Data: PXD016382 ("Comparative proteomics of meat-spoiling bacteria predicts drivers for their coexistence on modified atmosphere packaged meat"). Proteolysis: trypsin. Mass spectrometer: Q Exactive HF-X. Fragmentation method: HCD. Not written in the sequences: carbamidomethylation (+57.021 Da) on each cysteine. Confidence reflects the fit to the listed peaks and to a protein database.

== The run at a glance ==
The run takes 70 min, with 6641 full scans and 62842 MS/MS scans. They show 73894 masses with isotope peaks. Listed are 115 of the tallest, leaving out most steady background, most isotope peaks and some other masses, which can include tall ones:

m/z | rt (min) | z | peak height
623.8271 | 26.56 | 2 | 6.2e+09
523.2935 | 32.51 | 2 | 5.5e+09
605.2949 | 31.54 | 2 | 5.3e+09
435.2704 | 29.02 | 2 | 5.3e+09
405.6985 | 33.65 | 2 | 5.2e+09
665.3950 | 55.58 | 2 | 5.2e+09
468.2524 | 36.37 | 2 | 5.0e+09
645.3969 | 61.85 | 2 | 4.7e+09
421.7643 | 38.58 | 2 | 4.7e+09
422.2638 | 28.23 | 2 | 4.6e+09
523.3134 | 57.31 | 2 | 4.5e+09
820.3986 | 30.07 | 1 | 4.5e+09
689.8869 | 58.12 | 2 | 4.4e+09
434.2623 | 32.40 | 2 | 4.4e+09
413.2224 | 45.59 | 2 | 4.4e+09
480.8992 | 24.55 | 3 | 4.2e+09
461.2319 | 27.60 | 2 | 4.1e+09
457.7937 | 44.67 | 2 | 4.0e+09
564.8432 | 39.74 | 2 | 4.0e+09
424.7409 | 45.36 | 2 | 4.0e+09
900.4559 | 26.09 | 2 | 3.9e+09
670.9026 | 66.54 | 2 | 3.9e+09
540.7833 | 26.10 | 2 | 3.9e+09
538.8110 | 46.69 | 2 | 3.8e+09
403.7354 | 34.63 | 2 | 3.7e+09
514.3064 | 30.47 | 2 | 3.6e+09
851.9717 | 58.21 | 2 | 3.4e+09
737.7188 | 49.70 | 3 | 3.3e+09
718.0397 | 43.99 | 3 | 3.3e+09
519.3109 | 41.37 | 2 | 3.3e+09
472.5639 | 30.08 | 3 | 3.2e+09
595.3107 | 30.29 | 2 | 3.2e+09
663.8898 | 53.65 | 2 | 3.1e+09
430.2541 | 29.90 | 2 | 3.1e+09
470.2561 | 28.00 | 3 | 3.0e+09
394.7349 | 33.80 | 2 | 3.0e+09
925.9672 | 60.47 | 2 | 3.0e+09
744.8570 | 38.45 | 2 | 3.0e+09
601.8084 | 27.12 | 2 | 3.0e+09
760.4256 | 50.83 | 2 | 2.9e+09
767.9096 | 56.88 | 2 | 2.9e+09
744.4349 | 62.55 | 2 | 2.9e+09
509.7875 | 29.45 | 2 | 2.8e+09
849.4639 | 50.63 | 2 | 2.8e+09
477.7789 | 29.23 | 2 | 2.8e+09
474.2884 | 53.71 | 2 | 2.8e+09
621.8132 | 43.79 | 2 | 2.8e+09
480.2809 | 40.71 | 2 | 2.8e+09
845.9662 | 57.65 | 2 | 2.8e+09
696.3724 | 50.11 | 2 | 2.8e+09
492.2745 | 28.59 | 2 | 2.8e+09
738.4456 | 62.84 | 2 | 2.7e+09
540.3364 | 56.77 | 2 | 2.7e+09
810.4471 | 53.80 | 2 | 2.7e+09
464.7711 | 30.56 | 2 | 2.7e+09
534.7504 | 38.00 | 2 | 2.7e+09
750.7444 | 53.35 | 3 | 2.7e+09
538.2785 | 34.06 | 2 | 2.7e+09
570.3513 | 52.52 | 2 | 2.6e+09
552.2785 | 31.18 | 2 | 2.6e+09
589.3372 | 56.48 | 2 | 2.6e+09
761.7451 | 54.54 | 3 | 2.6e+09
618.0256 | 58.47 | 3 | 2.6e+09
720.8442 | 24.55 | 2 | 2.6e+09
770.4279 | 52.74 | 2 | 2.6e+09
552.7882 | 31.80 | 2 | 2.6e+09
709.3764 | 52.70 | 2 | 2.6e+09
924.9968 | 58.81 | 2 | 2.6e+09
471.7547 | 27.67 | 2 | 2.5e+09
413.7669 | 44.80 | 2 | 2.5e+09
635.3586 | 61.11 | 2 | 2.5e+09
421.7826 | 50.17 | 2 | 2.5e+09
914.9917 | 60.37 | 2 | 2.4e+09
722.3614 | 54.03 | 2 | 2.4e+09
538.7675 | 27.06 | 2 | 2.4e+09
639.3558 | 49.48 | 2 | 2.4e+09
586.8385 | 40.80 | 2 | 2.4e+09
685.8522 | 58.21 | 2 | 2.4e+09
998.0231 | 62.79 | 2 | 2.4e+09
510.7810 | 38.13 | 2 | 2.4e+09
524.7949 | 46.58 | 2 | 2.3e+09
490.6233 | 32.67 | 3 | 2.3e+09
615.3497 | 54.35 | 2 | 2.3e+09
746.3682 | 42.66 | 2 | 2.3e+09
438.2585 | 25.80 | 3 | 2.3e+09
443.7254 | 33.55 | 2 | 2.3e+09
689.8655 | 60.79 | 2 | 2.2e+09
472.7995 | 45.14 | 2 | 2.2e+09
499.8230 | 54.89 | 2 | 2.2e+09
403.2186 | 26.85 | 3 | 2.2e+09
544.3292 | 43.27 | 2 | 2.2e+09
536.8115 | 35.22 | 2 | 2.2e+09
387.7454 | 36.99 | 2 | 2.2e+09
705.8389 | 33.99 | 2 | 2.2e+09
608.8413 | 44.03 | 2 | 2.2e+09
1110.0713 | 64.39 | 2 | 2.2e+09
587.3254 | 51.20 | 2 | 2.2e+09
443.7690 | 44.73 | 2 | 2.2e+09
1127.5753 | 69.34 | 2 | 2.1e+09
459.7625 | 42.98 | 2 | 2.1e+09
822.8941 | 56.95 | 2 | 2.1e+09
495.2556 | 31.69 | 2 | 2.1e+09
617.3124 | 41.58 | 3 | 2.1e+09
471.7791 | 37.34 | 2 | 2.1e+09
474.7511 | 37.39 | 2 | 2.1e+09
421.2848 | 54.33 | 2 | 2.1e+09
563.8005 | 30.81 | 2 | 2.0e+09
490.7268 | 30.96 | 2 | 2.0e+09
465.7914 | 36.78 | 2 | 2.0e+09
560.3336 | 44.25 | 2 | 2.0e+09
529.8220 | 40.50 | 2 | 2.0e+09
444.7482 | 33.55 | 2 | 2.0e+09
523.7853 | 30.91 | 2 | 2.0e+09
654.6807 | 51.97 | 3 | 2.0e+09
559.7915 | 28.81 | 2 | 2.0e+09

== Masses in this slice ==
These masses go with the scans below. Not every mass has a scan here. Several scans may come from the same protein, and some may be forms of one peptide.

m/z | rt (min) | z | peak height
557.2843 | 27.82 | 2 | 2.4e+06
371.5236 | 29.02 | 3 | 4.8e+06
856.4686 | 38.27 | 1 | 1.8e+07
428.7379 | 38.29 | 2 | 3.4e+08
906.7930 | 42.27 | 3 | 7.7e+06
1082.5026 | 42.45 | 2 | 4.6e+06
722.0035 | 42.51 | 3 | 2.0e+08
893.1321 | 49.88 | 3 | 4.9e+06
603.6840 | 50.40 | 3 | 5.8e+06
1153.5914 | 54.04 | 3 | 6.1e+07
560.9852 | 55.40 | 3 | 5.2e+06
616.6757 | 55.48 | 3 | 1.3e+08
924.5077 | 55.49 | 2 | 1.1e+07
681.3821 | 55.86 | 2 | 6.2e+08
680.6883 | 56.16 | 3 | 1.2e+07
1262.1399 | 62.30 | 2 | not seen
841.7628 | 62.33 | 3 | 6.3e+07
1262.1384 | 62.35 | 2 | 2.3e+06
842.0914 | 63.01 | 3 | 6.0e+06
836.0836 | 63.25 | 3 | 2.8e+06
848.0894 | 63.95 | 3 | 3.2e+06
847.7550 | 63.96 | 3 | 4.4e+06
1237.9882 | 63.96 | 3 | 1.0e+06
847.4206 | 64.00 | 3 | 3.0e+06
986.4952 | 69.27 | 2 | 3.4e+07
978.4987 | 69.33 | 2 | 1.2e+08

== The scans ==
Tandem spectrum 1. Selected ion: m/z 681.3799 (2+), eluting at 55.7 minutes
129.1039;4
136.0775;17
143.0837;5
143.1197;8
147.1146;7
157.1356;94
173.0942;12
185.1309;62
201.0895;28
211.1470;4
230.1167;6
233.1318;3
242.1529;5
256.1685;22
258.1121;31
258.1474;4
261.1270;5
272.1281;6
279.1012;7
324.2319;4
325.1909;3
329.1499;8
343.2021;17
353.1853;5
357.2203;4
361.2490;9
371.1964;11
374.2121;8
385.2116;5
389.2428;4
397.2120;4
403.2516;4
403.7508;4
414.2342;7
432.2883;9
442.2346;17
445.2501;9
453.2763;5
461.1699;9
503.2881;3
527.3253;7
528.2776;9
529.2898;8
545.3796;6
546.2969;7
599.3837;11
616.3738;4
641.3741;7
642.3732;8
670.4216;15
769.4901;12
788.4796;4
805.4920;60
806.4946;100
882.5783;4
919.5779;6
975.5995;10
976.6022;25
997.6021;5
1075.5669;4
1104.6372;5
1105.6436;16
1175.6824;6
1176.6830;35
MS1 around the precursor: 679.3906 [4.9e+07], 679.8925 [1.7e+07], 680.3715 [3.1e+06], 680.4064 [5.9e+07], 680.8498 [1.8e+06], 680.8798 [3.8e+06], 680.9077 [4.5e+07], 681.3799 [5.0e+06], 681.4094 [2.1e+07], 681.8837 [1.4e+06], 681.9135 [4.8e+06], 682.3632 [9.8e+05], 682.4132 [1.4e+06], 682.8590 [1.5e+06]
Assignments: 129.1039 y1-H2O, 136.0775 Y immonium, 147.1146 y1, 173.0942 a2, 201.0895 b2, 258.1474 y2-H2O, 389.2428 y3, 461.1699 b4-H2O, 599.3837 y5, 670.4216 y6, 769.4901 y7, 882.5783 y8, 997.6021 y9
Peptide candidates:
1. EAYDLVAPILEK selected as M+1, high
From: 6-phosphogluconate dehydrogenase, decarboxylating (gndA, A0AAW9K7Q2)

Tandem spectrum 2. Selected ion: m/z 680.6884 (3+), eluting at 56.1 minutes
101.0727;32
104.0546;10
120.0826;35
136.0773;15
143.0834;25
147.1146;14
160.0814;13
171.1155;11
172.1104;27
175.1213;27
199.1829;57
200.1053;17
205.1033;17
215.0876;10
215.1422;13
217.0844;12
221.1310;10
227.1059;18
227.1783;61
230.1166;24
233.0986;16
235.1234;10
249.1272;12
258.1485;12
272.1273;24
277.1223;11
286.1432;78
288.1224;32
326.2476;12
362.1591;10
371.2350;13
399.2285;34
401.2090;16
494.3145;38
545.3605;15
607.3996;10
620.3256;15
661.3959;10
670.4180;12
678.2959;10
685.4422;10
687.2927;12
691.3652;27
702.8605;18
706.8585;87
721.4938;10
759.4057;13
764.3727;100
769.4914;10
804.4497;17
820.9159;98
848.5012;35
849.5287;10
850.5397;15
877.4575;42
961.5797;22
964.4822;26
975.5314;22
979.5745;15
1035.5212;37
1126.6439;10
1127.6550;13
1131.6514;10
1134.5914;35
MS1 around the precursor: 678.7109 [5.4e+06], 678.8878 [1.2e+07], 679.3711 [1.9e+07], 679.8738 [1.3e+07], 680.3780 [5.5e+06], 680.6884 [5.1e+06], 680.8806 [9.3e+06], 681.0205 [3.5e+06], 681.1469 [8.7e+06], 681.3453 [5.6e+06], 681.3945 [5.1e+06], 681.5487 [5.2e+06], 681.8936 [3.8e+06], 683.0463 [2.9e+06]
Assignments: 120.0826 F immonium, 175.1213 y1, 258.1485 a3, 286.1432 b3, 371.2350 a4, 399.2285 b4, 545.3605 y4, 706.8585 y12²⁺, 764.3727 y13²⁺, 820.9159 y14²⁺, 877.4575 y15²⁺
Peptide candidates:
1. GDILIDGGNTFFEDTIRR selected as M+1, high
From: 6-phosphogluconate dehydrogenase, decarboxylating (gndA, A0AAW9K7Q2)

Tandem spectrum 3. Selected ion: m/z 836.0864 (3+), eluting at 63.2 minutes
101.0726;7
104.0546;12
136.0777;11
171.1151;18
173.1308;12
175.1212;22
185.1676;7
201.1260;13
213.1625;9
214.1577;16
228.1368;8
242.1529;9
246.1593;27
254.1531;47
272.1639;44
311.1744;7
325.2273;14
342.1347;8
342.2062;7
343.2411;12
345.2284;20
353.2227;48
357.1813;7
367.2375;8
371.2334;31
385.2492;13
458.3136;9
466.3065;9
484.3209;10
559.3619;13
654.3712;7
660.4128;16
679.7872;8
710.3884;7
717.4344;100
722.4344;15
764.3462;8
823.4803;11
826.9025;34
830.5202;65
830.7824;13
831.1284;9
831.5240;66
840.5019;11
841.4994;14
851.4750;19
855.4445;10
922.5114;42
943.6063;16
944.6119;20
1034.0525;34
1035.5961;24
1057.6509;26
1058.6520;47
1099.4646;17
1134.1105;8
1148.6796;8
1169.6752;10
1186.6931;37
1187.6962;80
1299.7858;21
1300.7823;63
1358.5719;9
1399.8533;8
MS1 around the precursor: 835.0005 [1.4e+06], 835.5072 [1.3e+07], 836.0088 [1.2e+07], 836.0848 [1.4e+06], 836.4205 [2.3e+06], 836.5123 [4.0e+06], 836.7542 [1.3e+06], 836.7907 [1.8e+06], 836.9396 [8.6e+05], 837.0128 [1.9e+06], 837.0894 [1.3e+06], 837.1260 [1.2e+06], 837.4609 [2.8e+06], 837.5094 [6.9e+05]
Assignments: 101.0726 Q immonium, 104.0546 M immonium, 136.0777 Y immonium, 175.1212 y1, 679.7872 b12²⁺, 722.4344 y6, 764.3462 b7, 851.4750 y7, 922.5114 y8, 1035.5961 y9, 1099.4646 b10, 1148.6796 y10, 1358.5719 b12
Peptide candidates:
1. MVHN(-nh3)GIEYGDMQLIAESYALLR, very low
From: 6-phosphogluconate dehydrogenase, decarboxylating (gndA, A0AAW9K7Q2), if the peptide is right

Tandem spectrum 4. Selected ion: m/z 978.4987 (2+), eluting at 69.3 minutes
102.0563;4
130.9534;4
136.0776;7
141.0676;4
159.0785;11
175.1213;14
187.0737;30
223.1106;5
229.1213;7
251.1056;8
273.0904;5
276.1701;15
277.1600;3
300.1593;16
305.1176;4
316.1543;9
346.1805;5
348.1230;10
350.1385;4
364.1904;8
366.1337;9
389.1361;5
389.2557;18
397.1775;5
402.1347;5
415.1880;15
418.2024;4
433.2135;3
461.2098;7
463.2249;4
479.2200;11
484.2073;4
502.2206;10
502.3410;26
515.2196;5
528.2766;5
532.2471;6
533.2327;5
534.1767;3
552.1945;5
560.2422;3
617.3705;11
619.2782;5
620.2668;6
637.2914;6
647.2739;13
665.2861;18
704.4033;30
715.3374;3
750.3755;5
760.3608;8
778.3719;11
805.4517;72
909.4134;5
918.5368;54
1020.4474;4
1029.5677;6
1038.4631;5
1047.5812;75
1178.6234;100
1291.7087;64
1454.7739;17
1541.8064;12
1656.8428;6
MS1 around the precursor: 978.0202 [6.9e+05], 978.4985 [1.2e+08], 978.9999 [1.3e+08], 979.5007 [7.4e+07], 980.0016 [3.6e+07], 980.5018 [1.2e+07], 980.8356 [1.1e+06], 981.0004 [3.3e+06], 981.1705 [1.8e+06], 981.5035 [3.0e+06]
Assignments: 102.0563 E immonium, 136.0776 Y immonium, 159.0785 a2, 175.1213 y1, 187.0737 b2, 223.1106 int. SY-CO, 229.1213 int. LD, 251.1056 int. SY, 276.1701 y2, 277.1600 int. YL, 300.1593 b3, 316.1543 int. LDS, 346.1805 int. SYL-H2O, 348.1230 int. DSY-H2O, 364.1904 int. SYL, 366.1337 int. DSY, 389.2557 y3, 397.1775 b4-H2O, 415.1880 b4, 479.2200 int. LDSY, 484.2073 b5-H2O, 502.2206 b5, 502.3410 y4, 617.3705 y5, 637.2914 a6, 647.2739 b6-H2O, 665.2861 b6, 704.4033 y6, 750.3755 a7, 760.3608 b7-H2O, 778.3719 b7, 805.4517 y7, 909.4134 b8, 918.5368 y8, 1020.4474 b9-H2O, 1029.5677 y9-H2O, 1038.4631 b9, 1047.5812 y9, 1178.6234 y10, 1291.7087 y11, 1454.7739 y12, 1541.8064 y13, 1656.8428 y14
Peptide candidates:
1. GELDSYLMEITSDILTR, very high
From: 6-phosphogluconate dehydrogenase, decarboxylating (gndA, A0AAW9K7Q2)

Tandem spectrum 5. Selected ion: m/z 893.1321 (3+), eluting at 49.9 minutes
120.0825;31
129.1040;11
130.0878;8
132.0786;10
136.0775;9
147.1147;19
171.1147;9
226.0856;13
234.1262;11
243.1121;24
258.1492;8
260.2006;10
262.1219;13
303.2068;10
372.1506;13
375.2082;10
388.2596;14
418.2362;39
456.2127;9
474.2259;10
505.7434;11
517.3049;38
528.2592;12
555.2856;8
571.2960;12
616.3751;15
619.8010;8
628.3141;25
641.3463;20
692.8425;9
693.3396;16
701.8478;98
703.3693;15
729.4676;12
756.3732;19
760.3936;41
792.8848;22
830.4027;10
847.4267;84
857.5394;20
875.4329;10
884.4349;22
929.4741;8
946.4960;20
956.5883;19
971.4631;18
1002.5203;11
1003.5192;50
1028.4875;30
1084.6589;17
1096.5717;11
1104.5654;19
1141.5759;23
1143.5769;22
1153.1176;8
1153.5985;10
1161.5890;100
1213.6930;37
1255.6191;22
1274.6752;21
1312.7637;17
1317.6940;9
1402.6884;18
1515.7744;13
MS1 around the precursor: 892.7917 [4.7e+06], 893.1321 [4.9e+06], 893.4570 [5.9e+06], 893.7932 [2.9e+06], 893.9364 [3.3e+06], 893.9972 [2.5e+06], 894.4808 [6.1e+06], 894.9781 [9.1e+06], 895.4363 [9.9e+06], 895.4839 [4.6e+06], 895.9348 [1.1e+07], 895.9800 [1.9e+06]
Assignments: 120.0825 F immonium, 129.1040 y1-H2O, 130.0878 y1-NH3, 147.1147 y1, 171.1147 int. GI, 234.1262 int. NF-CO, 243.1121 int. NQ, 258.1492 int. SGI, 260.2006 y2, 262.1219 int. NF, 375.2082 int. INF, 388.2596 y4, 505.7434 b9-H2O²⁺, 517.3049 y5, 528.2592 b4, 571.2960 b10²⁺, 619.8010 b11-NH3²⁺, 628.3141 b11²⁺, 641.3463 b5, 692.8425 b12-H2O²⁺, 693.3396 b12-NH3²⁺, 701.8478 b12²⁺, 703.3693 y7, 756.3732 b6, 760.3936 y8, 830.4027 y9-NH3, 847.4267 y9, 884.4349 b7, 929.4741 y10-NH3, 946.4960 y10, 971.4631 b8, 1003.5192 y11, 1028.4875 b9, 1104.5654 y12, 1141.5759 b10, 1143.5769 y13-H2O, 1161.5890 y13, 1255.6191 b11, 1274.6752 y14, 1402.6884 b12, 1515.7744 b13
Peptide candidates:
1. RNQELDQSGINFIGTGVSGGEEGALK selected as M+1, high
From: 6-phosphogluconate dehydrogenase, decarboxylating (gndA, A0AAW9K7Q2)

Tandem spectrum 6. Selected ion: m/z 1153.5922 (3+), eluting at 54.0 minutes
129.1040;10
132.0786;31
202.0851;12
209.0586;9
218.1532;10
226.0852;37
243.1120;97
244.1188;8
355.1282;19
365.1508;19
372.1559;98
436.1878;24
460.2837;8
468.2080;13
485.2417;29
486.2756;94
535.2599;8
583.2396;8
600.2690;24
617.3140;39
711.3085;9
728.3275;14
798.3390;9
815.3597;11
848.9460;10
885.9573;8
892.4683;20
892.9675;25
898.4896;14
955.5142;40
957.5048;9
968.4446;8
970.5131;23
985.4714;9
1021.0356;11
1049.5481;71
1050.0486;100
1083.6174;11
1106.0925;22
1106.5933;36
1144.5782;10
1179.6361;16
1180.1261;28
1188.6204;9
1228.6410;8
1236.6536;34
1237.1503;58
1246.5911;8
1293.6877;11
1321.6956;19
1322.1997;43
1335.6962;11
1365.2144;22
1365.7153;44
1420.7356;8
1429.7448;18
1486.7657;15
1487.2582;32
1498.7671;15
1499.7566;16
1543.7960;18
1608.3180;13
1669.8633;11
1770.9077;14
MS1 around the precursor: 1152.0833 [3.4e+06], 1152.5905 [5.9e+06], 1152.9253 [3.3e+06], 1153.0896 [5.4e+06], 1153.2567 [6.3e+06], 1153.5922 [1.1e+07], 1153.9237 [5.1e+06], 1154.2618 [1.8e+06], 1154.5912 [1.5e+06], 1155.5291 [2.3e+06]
Assignments: 129.1040 y1-H2O, 202.0851 int. SGG, 226.0852 b2-NH3, 243.1120 b2, 355.1282 b3-NH3, 372.1559 b3, 468.2080 b4-NH3, 485.2417 b4, 486.2756 y5, 583.2396 b5-NH3, 600.2690 b5, 617.3140 y6, 711.3085 b6-NH3, 728.3275 b6, 798.3390 b7-NH3, 815.3597 b7, 848.9460 y18²⁺, 892.4683 y19²⁺, 892.9675 y19²⁺+i, 898.4896 y9, 955.5142 y10, 968.4446 b9-NH3, 970.5131 y21²⁺, 985.4714 b9, 1021.0356 y22²⁺, 1049.5481 y23²⁺, 1050.0486 y23²⁺+i, 1083.6174 y11, 1106.0925 y24²⁺, 1106.5933 y24²⁺+i, 1179.6361 y25²⁺, 1228.6410 y26-NH3²⁺, 1237.1503 y26²⁺, 1293.6877 y27²⁺, 1322.1997 y28²⁺, 1365.7153 y29²⁺, 1420.7356 y30-H2O²⁺, 1429.7448 y30²⁺, 1487.2582 y31²⁺, 1543.7960 y32²⁺, 1608.3180 y33²⁺
Peptide candidates:
1. NQELDQSGIN(deam)FIGTGVSGGEEGALKGPAIMPGGQK selected as M+1, low
2. NQELDQSGINFIGTGVSGGEEGALKGPAIMPGGQK selected as M+2, low
From: 6-phosphogluconate dehydrogenase, decarboxylating (gndA, A0AAW9K7Q2)

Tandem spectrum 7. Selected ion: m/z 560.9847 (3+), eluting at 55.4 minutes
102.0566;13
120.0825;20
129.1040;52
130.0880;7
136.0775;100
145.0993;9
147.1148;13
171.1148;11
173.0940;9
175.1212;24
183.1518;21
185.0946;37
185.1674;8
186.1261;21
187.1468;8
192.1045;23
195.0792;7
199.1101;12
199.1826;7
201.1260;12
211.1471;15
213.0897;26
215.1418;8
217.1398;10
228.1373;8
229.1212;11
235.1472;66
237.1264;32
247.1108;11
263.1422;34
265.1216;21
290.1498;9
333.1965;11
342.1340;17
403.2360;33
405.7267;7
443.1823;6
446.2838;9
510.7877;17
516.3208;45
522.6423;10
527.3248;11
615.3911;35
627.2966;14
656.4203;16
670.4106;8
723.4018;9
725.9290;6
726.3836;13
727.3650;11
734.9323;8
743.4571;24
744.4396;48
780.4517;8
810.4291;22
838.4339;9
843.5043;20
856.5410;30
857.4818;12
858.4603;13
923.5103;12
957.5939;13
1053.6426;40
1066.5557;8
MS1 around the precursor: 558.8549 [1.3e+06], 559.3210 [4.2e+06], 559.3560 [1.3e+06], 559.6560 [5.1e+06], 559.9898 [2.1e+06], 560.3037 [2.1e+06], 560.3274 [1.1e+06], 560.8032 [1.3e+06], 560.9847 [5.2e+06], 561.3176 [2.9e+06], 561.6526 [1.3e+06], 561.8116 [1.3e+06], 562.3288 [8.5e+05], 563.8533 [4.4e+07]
Assignments: 102.0566 E immonium, 175.1212 y1, 185.0946 a2, 195.0792 b2-H2O, 213.0897 b2, 290.1498 y2, 342.1340 b3, 403.2360 y3, 443.1823 b4, 516.3208 y4, 522.6423 y14³⁺, 527.3248 y9²⁺, 615.3911 y5, 670.4106 y12²⁺, 725.9290 y13-H2O²⁺, 734.9323 y13²⁺, 744.4396 y6, 838.4339 b8, 843.5043 y7, 1053.6426 y9, 1066.5557 b10
Peptide candidates:
1. DPETGKPIVEVILDR, very high
From: 6-phosphogluconate dehydrogenase, decarboxylating (gndA, A0AAW9K7Q2)

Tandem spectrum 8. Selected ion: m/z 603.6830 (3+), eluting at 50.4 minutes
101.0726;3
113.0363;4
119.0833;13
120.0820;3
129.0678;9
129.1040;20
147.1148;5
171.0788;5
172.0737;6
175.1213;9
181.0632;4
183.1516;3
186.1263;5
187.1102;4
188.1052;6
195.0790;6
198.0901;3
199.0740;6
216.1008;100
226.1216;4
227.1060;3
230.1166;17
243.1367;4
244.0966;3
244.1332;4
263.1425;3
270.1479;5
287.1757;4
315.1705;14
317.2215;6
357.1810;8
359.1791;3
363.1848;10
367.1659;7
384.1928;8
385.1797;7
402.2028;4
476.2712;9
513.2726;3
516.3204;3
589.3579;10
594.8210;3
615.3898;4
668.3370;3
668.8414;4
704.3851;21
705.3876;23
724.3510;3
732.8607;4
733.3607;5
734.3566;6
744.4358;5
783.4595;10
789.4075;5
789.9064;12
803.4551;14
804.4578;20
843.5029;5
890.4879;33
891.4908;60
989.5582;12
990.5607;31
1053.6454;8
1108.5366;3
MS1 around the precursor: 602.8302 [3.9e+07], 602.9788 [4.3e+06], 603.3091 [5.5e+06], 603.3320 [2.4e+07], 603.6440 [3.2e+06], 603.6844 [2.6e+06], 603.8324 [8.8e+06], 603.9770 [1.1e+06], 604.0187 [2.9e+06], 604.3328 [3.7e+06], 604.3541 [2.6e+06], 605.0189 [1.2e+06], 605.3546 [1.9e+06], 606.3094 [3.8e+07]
Compared with scan 7, this peptide measures about 128.09 Da heavier. Recurring here: that scan's y1, y4, y5, y6, y7 and y9.
Assignments: 175.1213 y1, 226.1216 b2-H2O, 227.1060 b2-NH3, 244.1332 b2, 516.3204 y4, 615.3898 y5, 744.4358 y6, 783.4595 y14²⁺, 843.5029 y7, 1053.6454 y9
Peptide candidates:
1. KDPETGKPIVEVILDR, high
From: 6-phosphogluconate dehydrogenase, decarboxylating (gndA, A0AAW9K7Q2)

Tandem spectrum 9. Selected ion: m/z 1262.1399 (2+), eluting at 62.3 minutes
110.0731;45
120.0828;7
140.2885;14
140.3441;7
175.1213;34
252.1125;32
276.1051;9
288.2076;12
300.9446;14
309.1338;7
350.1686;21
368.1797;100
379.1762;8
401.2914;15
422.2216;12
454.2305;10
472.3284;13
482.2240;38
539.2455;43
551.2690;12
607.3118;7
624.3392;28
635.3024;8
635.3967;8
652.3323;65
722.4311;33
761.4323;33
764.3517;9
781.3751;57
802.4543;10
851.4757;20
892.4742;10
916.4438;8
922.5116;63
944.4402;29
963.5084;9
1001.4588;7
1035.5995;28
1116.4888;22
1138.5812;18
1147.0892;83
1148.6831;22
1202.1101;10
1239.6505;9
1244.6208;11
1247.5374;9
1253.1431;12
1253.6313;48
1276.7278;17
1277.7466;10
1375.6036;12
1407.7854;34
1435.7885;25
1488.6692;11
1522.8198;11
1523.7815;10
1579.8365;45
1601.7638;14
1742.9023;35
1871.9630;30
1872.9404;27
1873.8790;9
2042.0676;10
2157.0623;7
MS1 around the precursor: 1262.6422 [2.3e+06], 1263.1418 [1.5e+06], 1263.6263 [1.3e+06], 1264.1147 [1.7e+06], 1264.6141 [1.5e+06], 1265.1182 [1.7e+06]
Assignments: 110.0731 H immonium, 175.1213 y1, 252.1125 int. HN, 288.2076 y2, 309.1338 int. HNG, 350.1686 b3-H2O, 368.1797 b3, 401.2914 y3, 422.2216 int. HNGI, 454.2305 a4, 472.3284 y4, 482.2240 b4, 539.2455 b5, 624.3392 a6, 635.3024 b6-NH3, 635.3967 y5, 652.3323 b6, 722.4311 y6, 764.3517 b7-NH3, 781.3751 b7, 851.4757 y7, 916.4438 a8, 922.5116 y8, 944.4402 b8, 1001.4588 b9, 1035.5995 y9, 1116.4888 b10, 1138.5812 y20-NH3²⁺, 1147.0892 y20²⁺, 1148.6831 y10, 1247.5374 b11, 1253.1431 precursor-H2O²⁺, 1253.6313 precursor-NH3²⁺, 1276.7278 y11, 1375.6036 b12, 1407.7854 y12, 1488.6692 b13, 1522.8198 y13, 1579.8365 y14, 1601.7638 b14, 1742.9023 y15, 1871.9630 y16, 2042.0676 y18
Peptide candidates:
1. MVHNGIEYGDMQLIAESYALLR, very high
From: 6-phosphogluconate dehydrogenase, decarboxylating (gndA, A0AAW9K7Q2)

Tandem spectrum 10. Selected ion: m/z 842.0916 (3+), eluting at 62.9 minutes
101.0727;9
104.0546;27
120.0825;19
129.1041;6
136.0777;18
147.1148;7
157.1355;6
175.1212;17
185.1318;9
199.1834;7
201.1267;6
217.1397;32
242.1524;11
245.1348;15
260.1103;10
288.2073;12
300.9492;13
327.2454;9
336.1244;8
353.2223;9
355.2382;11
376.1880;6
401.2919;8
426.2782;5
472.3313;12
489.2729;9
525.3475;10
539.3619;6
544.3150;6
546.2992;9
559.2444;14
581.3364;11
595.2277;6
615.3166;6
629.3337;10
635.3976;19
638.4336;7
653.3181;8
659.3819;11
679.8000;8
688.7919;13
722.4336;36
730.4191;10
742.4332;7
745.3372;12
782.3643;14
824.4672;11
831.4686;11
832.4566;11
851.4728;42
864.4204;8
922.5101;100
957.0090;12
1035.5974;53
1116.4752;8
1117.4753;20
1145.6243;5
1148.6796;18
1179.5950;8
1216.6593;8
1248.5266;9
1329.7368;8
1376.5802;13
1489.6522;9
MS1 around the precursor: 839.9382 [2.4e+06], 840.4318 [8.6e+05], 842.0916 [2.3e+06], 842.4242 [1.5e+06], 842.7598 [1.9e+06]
Against scan 9, the neutral mass is about 0.99 Da heavier. Recurring here: scan 9's y3, y4, y5, y6, y7, y8, y9 and y10. Moved by the same mass: scan 9's b6 to 653.3181, b7 to 782.3643, b10 to 1117.4753, b11 to 1248.5266, b12 to 1376.5802.
Assignments: 101.0727 Q immonium, 104.0546 M immonium, 136.0777 Y immonium, 157.1355 int. IA-CO, 175.1212 y1, 185.1318 int. IA, 242.1524 int. QL, 260.1103 int. MQ, 288.2073 y2, 336.1244 int. YGD, 355.2382 int. QLI, 401.2919 y3, 426.2782 int. QLIA, 472.3313 y4, 559.2444 b10²⁺, 635.3976 y5, 653.3181 b6, 688.7919 b12²⁺, 722.4336 y6, 745.3372 b13²⁺, 782.3643 b7, 851.4728 y7, 922.5101 y8, 1035.5974 y9, 1117.4753 b10, 1148.6796 y10, 1248.5266 b11, 1376.5802 b12, 1489.6522 b13
Peptide candidates:
1. MVHN(deam)GIEYGDMQLIAESYALLR, high
From: 6-phosphogluconate dehydrogenase, decarboxylating (gndA, A0AAW9K7Q2)

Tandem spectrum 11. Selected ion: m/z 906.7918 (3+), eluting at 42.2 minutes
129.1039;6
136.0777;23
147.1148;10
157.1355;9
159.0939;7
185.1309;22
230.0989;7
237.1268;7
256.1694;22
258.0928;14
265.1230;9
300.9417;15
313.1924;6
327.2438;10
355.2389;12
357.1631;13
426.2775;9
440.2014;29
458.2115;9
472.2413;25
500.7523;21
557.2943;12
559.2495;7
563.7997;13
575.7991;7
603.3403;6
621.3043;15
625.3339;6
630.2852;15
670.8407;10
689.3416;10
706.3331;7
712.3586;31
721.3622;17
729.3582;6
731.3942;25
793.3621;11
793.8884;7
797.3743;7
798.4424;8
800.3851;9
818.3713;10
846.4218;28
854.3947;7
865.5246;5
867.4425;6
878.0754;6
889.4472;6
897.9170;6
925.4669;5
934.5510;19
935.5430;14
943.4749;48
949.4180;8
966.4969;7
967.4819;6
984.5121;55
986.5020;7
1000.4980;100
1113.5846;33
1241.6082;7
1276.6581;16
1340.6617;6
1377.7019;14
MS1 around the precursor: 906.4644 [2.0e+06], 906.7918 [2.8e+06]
Assignments: 129.1039 y1-H2O, 136.0777 Y immonium, 147.1148 y1, 157.1355 a2, 185.1309 b2, 230.0989 int. PC-CO, 237.1268 int. TY-CO, 256.1694 b3, 258.0928 int. PC, 265.1230 int. TY, 313.1924 int. AAVA, 327.2438 a4, 355.2389 b4, 357.1631 int. PCV, 426.2775 b5, 458.2115 int. PCVT, 472.2413 y9²⁺, 500.7523 y10²⁺, 557.2943 y11²⁺, 621.3043 b12²⁺, 670.8407 b13²⁺, 712.3586 b14-H2O²⁺, 721.3622 b14²⁺, 731.3942 y7, 793.8884 b15-H2O²⁺, 798.4424 b8, 846.4218 y8, 943.4749 y9, 966.4969 b10-H2O, 967.4819 b10-NH3, 984.5121 b10, 1000.4980 y10, 1113.5846 y11, 1241.6082 b12, 1276.6581 y12, 1340.6617 b13, 1377.7019 y13
Peptide candidates:
1. IAAVAKEDGEPCVTYIGPN(deam)GAGHYVK selected as M+1, high
From: 6-phosphogluconate dehydrogenase, decarboxylating (gndA, A0AAW9K7Q2)

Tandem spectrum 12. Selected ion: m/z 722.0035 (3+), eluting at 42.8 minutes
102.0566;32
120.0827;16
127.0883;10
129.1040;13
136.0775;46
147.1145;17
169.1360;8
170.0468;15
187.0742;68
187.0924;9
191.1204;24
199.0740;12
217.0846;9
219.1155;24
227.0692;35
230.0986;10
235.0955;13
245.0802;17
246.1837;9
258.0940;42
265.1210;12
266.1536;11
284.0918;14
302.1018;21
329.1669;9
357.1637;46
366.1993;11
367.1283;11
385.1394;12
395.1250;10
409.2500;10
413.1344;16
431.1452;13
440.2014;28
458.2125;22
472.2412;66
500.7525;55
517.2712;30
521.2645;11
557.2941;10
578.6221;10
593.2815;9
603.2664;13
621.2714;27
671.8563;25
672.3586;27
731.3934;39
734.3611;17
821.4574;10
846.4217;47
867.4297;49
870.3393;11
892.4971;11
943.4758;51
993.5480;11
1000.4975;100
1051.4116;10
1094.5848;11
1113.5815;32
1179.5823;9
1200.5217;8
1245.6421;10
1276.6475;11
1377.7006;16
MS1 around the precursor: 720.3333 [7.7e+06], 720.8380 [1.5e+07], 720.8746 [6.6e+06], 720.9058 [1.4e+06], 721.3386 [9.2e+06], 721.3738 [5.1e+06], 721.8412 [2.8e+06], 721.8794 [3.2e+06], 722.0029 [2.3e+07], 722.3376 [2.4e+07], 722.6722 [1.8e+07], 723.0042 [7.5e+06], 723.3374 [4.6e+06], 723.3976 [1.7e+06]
Assignments: 102.0566 a1, 129.1040 y1-H2O, 136.0775 Y immonium, 147.1145 y1, 187.0742 int. GE, 217.0846 a2, 227.0692 b2-H2O, 230.0986 int. PC-CO, 245.0802 b2, 246.1837 y2, 258.0940 int. PC, 265.1210 int. TY, 284.0918 b3-H2O, 302.1018 b3, 357.1637 int. PCV, 366.1993 y7²⁺, 409.2500 y3, 413.1344 b4-H2O, 431.1452 b4, 458.2125 int. PCVT, 472.2412 y9²⁺, 500.7525 y10²⁺, 557.2941 y11²⁺, 731.3934 y7, 734.3611 int. PCVTYI, 846.4217 y8, 867.4297 y16²⁺, 870.3393 b8-H2O, 943.4758 y9, 1000.4975 y10, 1051.4116 b9, 1113.5815 y11, 1276.6475 y12, 1377.7006 y13
Peptide candidates:
1. EDGEPCVTYIGPN(deam)GAGHYVK, very high
From: 6-phosphogluconate dehydrogenase, decarboxylating (gndA, A0AAW9K7Q2)

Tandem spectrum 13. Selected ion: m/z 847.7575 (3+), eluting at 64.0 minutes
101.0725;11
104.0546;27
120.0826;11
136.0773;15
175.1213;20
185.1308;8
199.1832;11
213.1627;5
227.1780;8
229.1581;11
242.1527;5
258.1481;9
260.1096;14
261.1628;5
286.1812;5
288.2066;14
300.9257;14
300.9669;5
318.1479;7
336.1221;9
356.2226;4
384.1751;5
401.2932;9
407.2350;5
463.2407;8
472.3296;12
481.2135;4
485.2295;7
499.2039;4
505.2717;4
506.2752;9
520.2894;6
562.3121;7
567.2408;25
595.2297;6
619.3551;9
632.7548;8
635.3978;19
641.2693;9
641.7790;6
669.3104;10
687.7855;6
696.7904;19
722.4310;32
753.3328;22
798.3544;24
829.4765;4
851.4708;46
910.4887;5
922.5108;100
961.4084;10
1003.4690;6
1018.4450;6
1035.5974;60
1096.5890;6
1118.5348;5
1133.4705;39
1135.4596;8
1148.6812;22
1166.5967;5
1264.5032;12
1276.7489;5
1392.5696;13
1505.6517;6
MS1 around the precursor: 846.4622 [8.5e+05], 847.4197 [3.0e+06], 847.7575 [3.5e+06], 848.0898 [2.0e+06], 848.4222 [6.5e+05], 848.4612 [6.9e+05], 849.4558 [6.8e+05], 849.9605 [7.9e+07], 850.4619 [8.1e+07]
Assignments: 101.0725 Q immonium, 104.0546 M immonium, 136.0773 Y immonium, 175.1213 y1, 185.1308 int. IA, 199.1832 int. LI-CO, 227.1780 int. LI, 242.1527 int. QL, 260.1096 int. MQ, 288.2066 y2, 336.1221 int. YGD, 384.1751 b3, 401.2932 y3, 472.3296 y4, 481.2135 b8²⁺, 499.2039 b4, 567.2408 b10²⁺, 632.7548 b11²⁺, 635.3978 y5, 669.3104 b6, 687.7855 b12-H2O²⁺, 696.7904 b12²⁺, 722.4310 y6, 753.3328 b13²⁺, 798.3544 b7, 851.4708 y7, 922.5108 y8, 1018.4450 b9, 1035.5974 y9, 1133.4705 b10, 1148.6812 y10, 1264.5032 b11, 1276.7489 y11, 1392.5696 b12, 1505.6517 b13
Peptide candidates:
1. M(ox)VHN(deam)GIEYGDMQLIAESYALLR selected as M+1, high
From: 6-phosphogluconate dehydrogenase, decarboxylating (gndA, A0AAW9K7Q2)

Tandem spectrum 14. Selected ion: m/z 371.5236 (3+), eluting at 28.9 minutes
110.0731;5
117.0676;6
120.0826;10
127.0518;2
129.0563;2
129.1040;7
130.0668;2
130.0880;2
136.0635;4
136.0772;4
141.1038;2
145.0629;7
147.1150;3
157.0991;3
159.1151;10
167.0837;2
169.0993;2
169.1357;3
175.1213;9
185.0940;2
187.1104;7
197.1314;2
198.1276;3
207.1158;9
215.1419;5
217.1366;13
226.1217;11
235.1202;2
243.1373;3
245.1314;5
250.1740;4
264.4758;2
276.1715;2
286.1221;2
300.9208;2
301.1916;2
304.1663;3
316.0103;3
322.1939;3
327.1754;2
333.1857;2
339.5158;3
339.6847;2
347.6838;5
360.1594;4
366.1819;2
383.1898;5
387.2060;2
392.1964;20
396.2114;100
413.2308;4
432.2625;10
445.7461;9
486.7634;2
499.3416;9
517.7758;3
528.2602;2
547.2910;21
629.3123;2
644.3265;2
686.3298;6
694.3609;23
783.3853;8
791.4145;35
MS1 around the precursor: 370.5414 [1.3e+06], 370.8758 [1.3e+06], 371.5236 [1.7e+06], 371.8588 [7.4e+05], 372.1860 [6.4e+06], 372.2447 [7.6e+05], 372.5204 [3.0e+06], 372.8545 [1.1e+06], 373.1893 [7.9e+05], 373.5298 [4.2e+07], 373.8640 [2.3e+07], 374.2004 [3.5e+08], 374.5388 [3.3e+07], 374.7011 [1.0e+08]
Assignments: 136.0772 Y immonium, 175.1213 y1, 304.1663 y2, 347.6838 b6²⁺, 366.1819 y6-H2O²⁺, 547.2910 y4, 694.3609 b6
Peptide candidates:
1. YISAMKDER, moderate
From: 6-phosphogluconate dehydrogenase, decarboxylating (gndA, A0AAW9K7Q2), if the peptide is right

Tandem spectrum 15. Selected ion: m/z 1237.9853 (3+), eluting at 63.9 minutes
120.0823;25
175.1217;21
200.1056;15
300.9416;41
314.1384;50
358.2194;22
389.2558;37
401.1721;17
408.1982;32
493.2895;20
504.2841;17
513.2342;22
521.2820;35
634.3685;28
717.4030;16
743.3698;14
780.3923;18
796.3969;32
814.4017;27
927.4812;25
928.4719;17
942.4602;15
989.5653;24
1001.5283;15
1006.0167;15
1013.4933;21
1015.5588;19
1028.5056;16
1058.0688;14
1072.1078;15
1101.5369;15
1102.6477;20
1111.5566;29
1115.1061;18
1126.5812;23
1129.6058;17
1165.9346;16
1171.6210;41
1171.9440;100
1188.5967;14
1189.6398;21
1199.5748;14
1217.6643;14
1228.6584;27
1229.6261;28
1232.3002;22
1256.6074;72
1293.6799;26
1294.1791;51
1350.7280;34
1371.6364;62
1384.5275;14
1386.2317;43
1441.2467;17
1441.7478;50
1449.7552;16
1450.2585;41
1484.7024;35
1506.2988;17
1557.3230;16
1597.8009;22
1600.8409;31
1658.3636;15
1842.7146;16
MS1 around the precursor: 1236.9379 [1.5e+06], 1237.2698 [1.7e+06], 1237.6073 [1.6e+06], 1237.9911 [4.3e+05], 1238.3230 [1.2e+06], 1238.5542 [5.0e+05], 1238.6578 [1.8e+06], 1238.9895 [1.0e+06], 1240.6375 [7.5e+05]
Assignments: 120.0823 F immonium, 175.1217 y1, 200.1056 b3, 314.1384 int. PTD, 389.2558 y3, 401.1721 int. PTDS, 504.2841 y4, 513.2342 b6, 780.3923 y6, 796.3969 b9-H2O, 814.4017 b9, 927.4812 y7, 942.4602 b10, 1001.5283 b20²⁺, 1006.0167 y18²⁺, 1013.4933 b11, 1028.5056 y8, 1058.0688 b21²⁺, 1111.5566 y20-NH3²⁺, 1126.5812 b12, 1188.5967 y21²⁺, 1199.5748 y10, 1228.6584 b24²⁺, 1232.3002 precursor-NH3³⁺, 1256.6074 y11, 1293.6799 y23²⁺, 1294.1791 y23²⁺+i, 1371.6364 y12, 1441.2467 y26-NH3²⁺, 1441.7478 y26-NH3²⁺+i, 1449.7552 y26²⁺, 1450.2585 y26²⁺+i, 1484.7024 y13, 1506.2988 y27²⁺, 1597.8009 y14
Peptide candidates:
1. AGAPTDSTIQALLPHLDKGDILIDGGNTFFEDTIR, very high
From: 6-phosphogluconate dehydrogenase, decarboxylating (gndA, A0AAW9K7Q2)

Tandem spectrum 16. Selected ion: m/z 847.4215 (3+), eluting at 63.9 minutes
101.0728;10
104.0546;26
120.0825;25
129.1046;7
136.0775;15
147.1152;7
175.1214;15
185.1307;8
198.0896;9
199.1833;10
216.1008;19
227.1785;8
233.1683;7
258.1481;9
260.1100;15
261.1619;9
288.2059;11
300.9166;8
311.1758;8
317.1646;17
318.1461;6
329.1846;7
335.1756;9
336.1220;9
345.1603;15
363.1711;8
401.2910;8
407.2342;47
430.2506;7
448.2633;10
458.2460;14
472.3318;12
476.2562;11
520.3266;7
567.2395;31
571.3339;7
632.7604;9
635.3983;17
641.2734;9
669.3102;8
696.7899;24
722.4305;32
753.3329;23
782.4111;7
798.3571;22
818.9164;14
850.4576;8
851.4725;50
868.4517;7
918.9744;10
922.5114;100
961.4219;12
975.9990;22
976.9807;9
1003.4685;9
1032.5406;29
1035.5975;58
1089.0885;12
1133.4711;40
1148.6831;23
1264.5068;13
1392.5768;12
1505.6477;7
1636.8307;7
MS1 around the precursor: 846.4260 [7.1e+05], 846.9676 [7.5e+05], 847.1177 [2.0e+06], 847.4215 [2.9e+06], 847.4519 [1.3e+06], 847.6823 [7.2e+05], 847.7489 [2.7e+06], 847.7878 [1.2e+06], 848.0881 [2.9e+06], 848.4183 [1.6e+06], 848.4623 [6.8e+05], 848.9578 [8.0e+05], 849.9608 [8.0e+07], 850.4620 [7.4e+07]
Compared with scan 10, this peptide measures about 15.99 Da heavier. Recurring here: scan 10's y3, y4, y5, y6, y7, y8, y9 and y10. Moved by the same mass, divided by the ion's charge: scan 10's b6 to 669.3102, b7 to 798.3571, b10 to 1133.4711, b10²⁺ to 567.2395, b11 to 1264.5068.
Assignments: 101.0728 Q immonium, 104.0546 M immonium, 136.0775 Y immonium, 175.1214 y1, 185.1307 int. IA, 199.1833 int. LI-CO, 227.1785 int. LI, 260.1100 int. MQ, 288.2059 y2, 336.1220 int. YGD, 401.2910 y3, 472.3318 y4, 567.2395 b10²⁺, 632.7604 b11²⁺, 635.3983 y5, 669.3102 b6, 696.7899 b12²⁺, 722.4305 y6, 753.3329 b13²⁺, 798.3571 b7, 851.4725 y7, 922.5114 y8, 961.4219 b8, 1035.5975 y9, 1133.4711 b10, 1148.6831 y10, 1264.5068 b11, 1392.5768 b12, 1505.6477 b13
Peptide candidates:
1. M(ox)VHN(deam)GIEYGDMQLIAESYALLR, high
From: 6-phosphogluconate dehydrogenase, decarboxylating (gndA, A0AAW9K7Q2)

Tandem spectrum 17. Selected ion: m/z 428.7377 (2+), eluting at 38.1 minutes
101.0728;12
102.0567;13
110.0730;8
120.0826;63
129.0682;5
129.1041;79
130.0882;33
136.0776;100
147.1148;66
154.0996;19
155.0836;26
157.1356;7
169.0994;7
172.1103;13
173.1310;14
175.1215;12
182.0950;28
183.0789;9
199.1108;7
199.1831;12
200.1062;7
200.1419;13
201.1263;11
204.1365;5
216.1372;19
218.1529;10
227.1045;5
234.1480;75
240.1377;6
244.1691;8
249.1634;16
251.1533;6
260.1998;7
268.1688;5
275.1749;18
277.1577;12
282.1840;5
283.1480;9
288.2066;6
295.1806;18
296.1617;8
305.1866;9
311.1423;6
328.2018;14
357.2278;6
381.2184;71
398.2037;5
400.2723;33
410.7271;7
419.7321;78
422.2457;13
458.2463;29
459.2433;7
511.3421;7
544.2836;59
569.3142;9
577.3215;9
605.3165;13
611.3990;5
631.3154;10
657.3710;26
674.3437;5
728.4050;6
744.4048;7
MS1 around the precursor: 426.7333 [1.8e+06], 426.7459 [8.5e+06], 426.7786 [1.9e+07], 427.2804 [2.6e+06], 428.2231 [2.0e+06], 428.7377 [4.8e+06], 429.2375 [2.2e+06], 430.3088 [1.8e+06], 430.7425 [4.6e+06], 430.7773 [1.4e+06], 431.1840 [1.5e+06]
Assignments: 101.0728 a1, 120.0826 F immonium, 129.1041 y1-H2O, 130.0882 y1-NH3, 136.0776 Y immonium, 147.1148 y1, 172.1103 a2, 182.0950 b2-H2O, 183.0789 b2-NH3, 200.1062 b2, 216.1372 y2-H2O, 234.1480 y2, 249.1634 int. LY-CO, 277.1577 int. LY, 283.1480 int. YF-CO, 295.1806 b3-H2O, 296.1617 b3-NH3, 311.1423 int. YF, 381.2184 y3, 419.7321 precursor-H2O²⁺, 458.2463 b4-H2O, 544.2836 y4, 605.3165 b5-H2O, 657.3710 y5, 728.4050 y6
Peptide candidates:
1. QALYFSK, very high
From: 6-phosphogluconate dehydrogenase, decarboxylating (gndA, A0AAW9K7Q2)

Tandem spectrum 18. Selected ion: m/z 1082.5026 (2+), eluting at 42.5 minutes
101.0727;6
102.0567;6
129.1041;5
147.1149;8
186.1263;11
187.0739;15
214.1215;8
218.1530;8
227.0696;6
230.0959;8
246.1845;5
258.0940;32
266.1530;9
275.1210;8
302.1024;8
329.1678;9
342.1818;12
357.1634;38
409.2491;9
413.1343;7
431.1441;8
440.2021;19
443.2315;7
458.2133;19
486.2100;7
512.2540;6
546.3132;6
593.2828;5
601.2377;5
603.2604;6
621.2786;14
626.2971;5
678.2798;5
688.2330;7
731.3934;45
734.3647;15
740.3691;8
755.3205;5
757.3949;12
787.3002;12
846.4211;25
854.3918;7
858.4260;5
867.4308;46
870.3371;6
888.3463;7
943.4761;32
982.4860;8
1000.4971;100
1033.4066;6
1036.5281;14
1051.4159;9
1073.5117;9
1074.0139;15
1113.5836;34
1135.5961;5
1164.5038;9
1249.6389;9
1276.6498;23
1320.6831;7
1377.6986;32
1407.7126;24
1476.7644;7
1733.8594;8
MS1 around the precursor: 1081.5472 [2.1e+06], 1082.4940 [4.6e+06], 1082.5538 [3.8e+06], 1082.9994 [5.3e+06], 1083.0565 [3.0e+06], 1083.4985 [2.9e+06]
The same neutral mass as scan 12, at another charge and at about the same time. Recurring here: that scan's y7, y8, y9, y10, y11, y12, y13 and y16²⁺.
Assignments: 102.0567 a1, 129.1041 y1-H2O, 147.1149 y1, 187.0739 int. GE, 227.0696 b2-H2O, 246.1845 y2, 258.0940 int. PC, 302.1024 b3, 357.1634 int. PCV, 409.2491 y3, 413.1343 b4-H2O, 431.1441 b4, 458.2133 int. PCVT, 486.2100 int. EPCV, 546.3132 y4, 621.2786 int. PCVTY, 688.2330 b6, 731.3934 y7, 734.3647 int. PCVTYI, 787.3002 b7, 846.4211 y8, 858.4260 y16-H2O²⁺, 867.4308 y16²⁺, 870.3371 b8-H2O, 888.3463 b8, 943.4761 y9, 1000.4971 y10, 1033.4066 b9-H2O, 1051.4159 b9, 1113.5836 y11, 1164.5038 b10, 1276.6498 y12, 1377.6986 y13, 1476.7644 y14, 1733.8594 y16
Peptide candidates:
1. EDGEPCVTYIGPN(deam)GAGHYVK, very high
From: 6-phosphogluconate dehydrogenase, decarboxylating (gndA, A0AAW9K7Q2)

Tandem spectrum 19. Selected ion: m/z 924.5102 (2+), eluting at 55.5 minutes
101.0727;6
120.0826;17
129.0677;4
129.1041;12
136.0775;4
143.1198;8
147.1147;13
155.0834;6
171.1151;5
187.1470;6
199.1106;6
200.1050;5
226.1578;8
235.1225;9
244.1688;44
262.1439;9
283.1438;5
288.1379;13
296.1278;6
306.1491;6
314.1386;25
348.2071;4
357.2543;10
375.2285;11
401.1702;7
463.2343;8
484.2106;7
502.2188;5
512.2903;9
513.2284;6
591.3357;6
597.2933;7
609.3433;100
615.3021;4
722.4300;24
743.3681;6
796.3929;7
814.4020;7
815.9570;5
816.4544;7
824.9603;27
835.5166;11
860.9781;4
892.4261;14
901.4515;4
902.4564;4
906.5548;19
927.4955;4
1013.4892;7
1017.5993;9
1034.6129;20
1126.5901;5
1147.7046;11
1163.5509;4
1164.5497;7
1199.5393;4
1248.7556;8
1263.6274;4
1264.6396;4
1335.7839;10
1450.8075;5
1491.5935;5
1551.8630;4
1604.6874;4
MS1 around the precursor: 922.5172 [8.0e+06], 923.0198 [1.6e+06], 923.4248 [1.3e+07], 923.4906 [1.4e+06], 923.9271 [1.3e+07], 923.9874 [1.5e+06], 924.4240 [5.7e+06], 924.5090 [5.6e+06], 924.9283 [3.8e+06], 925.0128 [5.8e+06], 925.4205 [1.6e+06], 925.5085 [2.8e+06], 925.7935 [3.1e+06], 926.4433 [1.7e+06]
Compared with scan 15, this peptide measures about 1863.93 Da lighter. Shared peaks include scan 15's b3, b9 and b12.
Assignments: 101.0727 a2, 129.0677 b2, 129.1041 y1-H2O, 147.1147 y1, 171.1151 int. PT-CO, 199.1106 int. PT, 200.1050 b3, 235.1225 int. PH, 262.1439 y2, 296.1278 int. PTD-H2O, 314.1386 int. PTD, 348.2071 int. LPH, 375.2285 y3, 401.1702 int. PTDS, 463.2343 int. PHLD, 502.2188 int. PTDST, 512.2903 y4, 591.3357 y5-H2O, 609.3433 y5, 722.4300 y6, 796.3929 b9-H2O, 814.4020 b9, 815.9570 y15-H2O²⁺, 816.4544 y15-NH3²⁺, 824.9603 y15²⁺, 835.5166 y7, 906.5548 y8, 1034.6129 y9, 1126.5901 b12, 1147.7046 y10, 1248.7556 y11, 1335.7839 y12, 1450.8075 y13, 1551.8630 y14
Peptide candidates:
1. AGAPTDSTIQALLPHLDK, very high
From: 6-phosphogluconate dehydrogenase, decarboxylating (gndA, A0AAW9K7Q2)
Likely also present: GTFMM(ox)VFDHYEDLPK [z=2] - 244.1688 y2, 306.1491 b3, 357.2543 y3, 901.4515 y7, 1163.5509 y9

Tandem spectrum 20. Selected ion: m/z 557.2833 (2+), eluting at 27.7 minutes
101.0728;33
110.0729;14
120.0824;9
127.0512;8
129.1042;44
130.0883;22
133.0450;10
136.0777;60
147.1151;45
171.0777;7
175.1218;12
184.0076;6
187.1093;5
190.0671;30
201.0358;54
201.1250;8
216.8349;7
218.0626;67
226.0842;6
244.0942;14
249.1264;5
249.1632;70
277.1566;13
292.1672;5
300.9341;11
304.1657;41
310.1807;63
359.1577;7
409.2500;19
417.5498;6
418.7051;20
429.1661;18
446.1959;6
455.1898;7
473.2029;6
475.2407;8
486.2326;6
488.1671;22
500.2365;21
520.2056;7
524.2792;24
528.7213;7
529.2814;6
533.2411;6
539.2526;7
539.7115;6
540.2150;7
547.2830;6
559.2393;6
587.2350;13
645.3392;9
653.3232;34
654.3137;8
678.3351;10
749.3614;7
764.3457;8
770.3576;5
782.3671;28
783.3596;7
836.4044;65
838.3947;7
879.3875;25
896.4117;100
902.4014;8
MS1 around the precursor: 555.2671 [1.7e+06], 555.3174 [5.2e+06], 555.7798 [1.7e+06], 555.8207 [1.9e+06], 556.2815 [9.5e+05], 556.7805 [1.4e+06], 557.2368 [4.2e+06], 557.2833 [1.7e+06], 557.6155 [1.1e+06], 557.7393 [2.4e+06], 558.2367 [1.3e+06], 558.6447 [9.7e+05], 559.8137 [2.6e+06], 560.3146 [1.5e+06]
Assignments: 136.0777 Y immonium, 175.1218 y1, 249.1632 a2, 277.1566 b2, 304.1657 y2, 418.7051 y7²⁺, 475.2407 y8²⁺, 529.2814 y4-H2O, 547.2830 y4, 678.3351 y5, 749.3614 y6, 836.4044 y7
Peptide candidates:
1. YISAMKDER selected as M+1, very high
From: 6-phosphogluconate dehydrogenase, decarboxylating (gndA, A0AAW9K7Q2)

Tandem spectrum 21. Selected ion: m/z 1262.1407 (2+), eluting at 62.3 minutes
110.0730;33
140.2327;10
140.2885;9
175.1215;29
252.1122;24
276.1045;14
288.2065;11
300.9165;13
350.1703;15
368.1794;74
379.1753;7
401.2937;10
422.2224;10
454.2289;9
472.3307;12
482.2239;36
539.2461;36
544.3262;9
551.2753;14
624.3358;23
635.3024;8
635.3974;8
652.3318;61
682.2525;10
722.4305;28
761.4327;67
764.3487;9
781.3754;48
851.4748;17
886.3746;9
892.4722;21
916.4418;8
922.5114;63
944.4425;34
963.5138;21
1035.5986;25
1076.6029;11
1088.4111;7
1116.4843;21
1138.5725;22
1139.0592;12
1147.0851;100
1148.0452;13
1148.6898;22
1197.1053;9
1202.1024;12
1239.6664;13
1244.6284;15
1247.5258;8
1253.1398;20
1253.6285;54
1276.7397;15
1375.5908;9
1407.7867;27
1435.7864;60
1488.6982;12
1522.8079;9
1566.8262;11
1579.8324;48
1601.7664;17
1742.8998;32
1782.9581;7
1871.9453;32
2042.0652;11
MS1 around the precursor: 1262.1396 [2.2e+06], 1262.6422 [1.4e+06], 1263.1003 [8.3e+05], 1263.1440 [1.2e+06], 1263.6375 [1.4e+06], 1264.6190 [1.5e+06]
The same precursor as scan 9 and at about the same time. The peaks in common include scan 9's y11, y12, y13, y14, y15, y16, y18 and y20²⁺.
Assignments: 110.0730 H immonium, 175.1215 y1, 252.1122 int. HN, 288.2065 y2, 350.1703 b3-H2O, 368.1794 b3, 401.2937 y3, 422.2224 int. HNGI, 454.2289 a4, 472.3307 y4, 482.2239 b4, 539.2461 b5, 624.3358 a6, 635.3024 b6-NH3, 635.3974 y5, 652.3318 b6, 722.4305 y6, 764.3487 b7-NH3, 781.3754 b7, 851.4748 y7, 916.4418 a8, 922.5114 y8, 944.4425 b8, 1035.5986 y9, 1116.4843 b10, 1138.5725 y20-NH3²⁺, 1147.0851 y20²⁺, 1148.6898 y10, 1247.5258 b11, 1253.1398 precursor-H2O²⁺, 1253.6285 precursor-NH3²⁺, 1276.7397 y11, 1375.5908 b12, 1407.7867 y12, 1522.8079 y13, 1579.8324 y14, 1601.7664 b14, 1742.8998 y15, 1871.9453 y16, 2042.0652 y18
Peptide candidates:
1. MVHNGIEYGDMQLIAESYALLR, very high
From: 6-phosphogluconate dehydrogenase, decarboxylating (gndA, A0AAW9K7Q2)

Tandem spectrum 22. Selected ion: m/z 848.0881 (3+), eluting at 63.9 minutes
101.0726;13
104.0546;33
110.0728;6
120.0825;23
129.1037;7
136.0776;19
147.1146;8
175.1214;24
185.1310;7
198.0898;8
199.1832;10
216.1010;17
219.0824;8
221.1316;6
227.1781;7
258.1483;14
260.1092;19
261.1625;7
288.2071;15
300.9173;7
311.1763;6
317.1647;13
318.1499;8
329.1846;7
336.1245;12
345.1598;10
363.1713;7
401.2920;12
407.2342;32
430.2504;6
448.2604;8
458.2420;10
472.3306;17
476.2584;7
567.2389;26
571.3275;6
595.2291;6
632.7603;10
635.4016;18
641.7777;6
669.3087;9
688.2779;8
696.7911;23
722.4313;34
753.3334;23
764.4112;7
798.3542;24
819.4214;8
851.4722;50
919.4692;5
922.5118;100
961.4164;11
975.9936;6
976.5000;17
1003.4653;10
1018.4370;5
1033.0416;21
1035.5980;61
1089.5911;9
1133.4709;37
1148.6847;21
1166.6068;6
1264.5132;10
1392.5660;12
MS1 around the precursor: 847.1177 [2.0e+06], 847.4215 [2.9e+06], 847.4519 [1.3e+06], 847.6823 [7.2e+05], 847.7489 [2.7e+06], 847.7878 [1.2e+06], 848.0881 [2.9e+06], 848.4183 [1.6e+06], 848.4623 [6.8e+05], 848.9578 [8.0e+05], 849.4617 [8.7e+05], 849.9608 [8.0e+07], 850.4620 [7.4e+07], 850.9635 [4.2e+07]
Assignments: 101.0726 Q immonium, 104.0546 M immonium, 110.0728 H immonium, 136.0776 Y immonium, 175.1214 y1, 185.1310 int. IA, 199.1832 int. LI-CO, 227.1781 int. LI, 260.1092 int. MQ, 288.2071 y2, 336.1245 int. YGD, 401.2920 y3, 472.3306 y4, 567.2389 b10²⁺, 632.7603 b11²⁺, 635.4016 y5, 669.3087 b6, 688.2779 b12-NH3²⁺, 696.7911 b12²⁺, 722.4313 y6, 753.3334 b13²⁺, 798.3542 b7, 851.4722 y7, 922.5118 y8, 961.4164 b8, 1018.4370 b9, 1035.5980 y9, 1133.4709 b10, 1148.6847 y10, 1264.5132 b11, 1392.5660 b12
Peptide candidates:
1. M(ox)VHN(deam)GIEYGDMQLIAESYALLR selected as M+2, high
From: 6-phosphogluconate dehydrogenase, decarboxylating (gndA, A0AAW9K7Q2)

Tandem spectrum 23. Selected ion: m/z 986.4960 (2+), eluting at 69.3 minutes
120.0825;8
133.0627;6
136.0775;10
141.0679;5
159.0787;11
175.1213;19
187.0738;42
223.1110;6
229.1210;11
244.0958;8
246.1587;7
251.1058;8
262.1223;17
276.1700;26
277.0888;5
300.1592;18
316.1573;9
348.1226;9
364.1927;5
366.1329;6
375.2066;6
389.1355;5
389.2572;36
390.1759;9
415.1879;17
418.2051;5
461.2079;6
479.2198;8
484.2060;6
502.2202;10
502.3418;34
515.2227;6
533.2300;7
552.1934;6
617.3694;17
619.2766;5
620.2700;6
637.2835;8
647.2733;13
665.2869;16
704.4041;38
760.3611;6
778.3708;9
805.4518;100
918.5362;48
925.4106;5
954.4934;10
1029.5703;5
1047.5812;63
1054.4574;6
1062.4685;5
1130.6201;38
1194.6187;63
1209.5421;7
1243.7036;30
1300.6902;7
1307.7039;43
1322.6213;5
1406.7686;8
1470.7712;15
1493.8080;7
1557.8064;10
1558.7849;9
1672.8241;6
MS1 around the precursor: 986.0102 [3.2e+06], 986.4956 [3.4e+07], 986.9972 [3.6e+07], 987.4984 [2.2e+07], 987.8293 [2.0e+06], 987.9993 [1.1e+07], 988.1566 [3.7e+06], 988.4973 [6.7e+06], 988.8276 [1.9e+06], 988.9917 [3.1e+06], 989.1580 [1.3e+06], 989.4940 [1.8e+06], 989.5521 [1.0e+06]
Against scan 4, the neutral mass is about 15.99 Da heavier. The peaks in common include scan 4's y2, y3, y4, y5, y6, y7, y8 and y9. Moved by the same mass: that scan's b8 to 925.4106, b9 to 1054.4574, y10 to 1194.6187, y11 to 1307.7039, y12 to 1470.7712.
Assignments: 136.0775 Y immonium, 159.0787 a2, 175.1213 y1, 187.0738 b2, 223.1110 int. SY-CO, 229.1210 int. LD, 251.1058 int. SY, 276.1700 y2, 277.0888 int. M(ox)E, 300.1592 b3, 316.1573 int. LDS, 348.1226 int. DSY-H2O, 364.1927 int. SYL, 366.1329 int. DSY, 389.2572 y3, 390.1759 int. LM(ox)E, 415.1879 b4, 479.2198 int. LDSY, 484.2060 b5-H2O, 502.2202 b5, 502.3418 y4, 617.3694 y5, 647.2733 b6-H2O, 665.2869 b6, 704.4041 y6, 760.3611 b7-H2O, 778.3708 b7, 805.4518 y7, 918.5362 y8, 925.4106 b8, 954.4934 precursor-CH4SO²⁺, 1029.5703 y9-H2O, 1047.5812 y9, 1054.4574 b9, 1130.6201 y10-CH4SO, 1194.6187 y10, 1243.7036 y11-CH4SO, 1307.7039 y11, 1406.7686 y12-CH4SO, 1470.7712 y12, 1493.8080 y13-CH4SO, 1557.8064 y13, 1672.8241 y14
Peptide candidates:
1. GELDSYLM(ox)EITSDILTR, very high
From: 6-phosphogluconate dehydrogenase, decarboxylating (gndA, A0AAW9K7Q2)

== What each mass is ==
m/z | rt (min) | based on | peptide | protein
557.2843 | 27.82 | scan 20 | YISAMKDER selected as M+1 | gndA
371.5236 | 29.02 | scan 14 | YISAMKDER (uncertain) | gndA, if the peptide is right
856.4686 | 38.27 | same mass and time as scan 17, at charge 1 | QALYFSK | gndA
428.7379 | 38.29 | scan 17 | QALYFSK | gndA
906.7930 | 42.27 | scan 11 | IAAVAKEDGEPCVTYIGPN(deam)GAGHYVK selected as M+1 | gndA
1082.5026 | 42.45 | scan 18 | EDGEPCVTYIGPN(deam)GAGHYVK | gndA
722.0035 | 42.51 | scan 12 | EDGEPCVTYIGPN(deam)GAGHYVK | gndA
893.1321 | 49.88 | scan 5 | RNQELDQSGINFIGTGVSGGEEGALK selected as M+1 | gndA
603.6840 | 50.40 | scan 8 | KDPETGKPIVEVILDR | gndA
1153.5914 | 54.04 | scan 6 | NQELDQSGIN(deam)FIGTGVSGGEEGALKGPAIMPGGQK selected as M+1 (uncertain) | gndA
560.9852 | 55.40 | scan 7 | DPETGKPIVEVILDR | gndA
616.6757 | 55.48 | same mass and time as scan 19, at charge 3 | AGAPTDSTIQALLPHLDK | gndA
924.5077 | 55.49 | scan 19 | AGAPTDSTIQALLPHLDK | gndA
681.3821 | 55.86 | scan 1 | EAYDLVAPILEK selected as M+1 | gndA
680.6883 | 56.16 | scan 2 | GDILIDGGNTFFEDTIRR selected as M+1 | gndA
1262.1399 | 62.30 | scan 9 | MVHNGIEYGDMQLIAESYALLR | gndA
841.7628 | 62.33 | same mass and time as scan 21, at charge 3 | MVHNGIEYGDMQLIAESYALLR | gndA
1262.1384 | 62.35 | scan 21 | MVHNGIEYGDMQLIAESYALLR | gndA
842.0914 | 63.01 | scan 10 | MVHN(deam)GIEYGDMQLIAESYALLR | gndA
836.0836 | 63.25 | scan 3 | MVHN(-nh3)GIEYGDMQLIAESYALLR (only a guess) | gndA, if the peptide is right
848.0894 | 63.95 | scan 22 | M(ox)VHN(deam)GIEYGDMQLIAESYALLR selected as M+2 | gndA
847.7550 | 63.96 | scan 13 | M(ox)VHN(deam)GIEYGDMQLIAESYALLR selected as M+1 | gndA
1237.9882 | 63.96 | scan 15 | AGAPTDSTIQALLPHLDKGDILIDGGNTFFEDTIR | gndA
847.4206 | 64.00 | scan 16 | M(ox)VHN(deam)GIEYGDMQLIAESYALLR | gndA
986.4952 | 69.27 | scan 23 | GELDSYLM(ox)EITSDILTR | gndA
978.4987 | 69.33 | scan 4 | GELDSYLMEITSDILTR | gndA

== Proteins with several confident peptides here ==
- Scans 1, 2, 4, 5, 6, 7, 8, 9, 10, 11, 12, 13, 15, 16, 17, 18, 19, 20, 21, 22 and 23: 14 peptides of 6-phosphogluconate dehydrogenase, decarboxylating (gndA, A0AAW9K7Q2). These scans cover residues 76-206, 226-258, 290-298 and 326-332 of its 475 residues. Scans 3 and 14 may belong here too.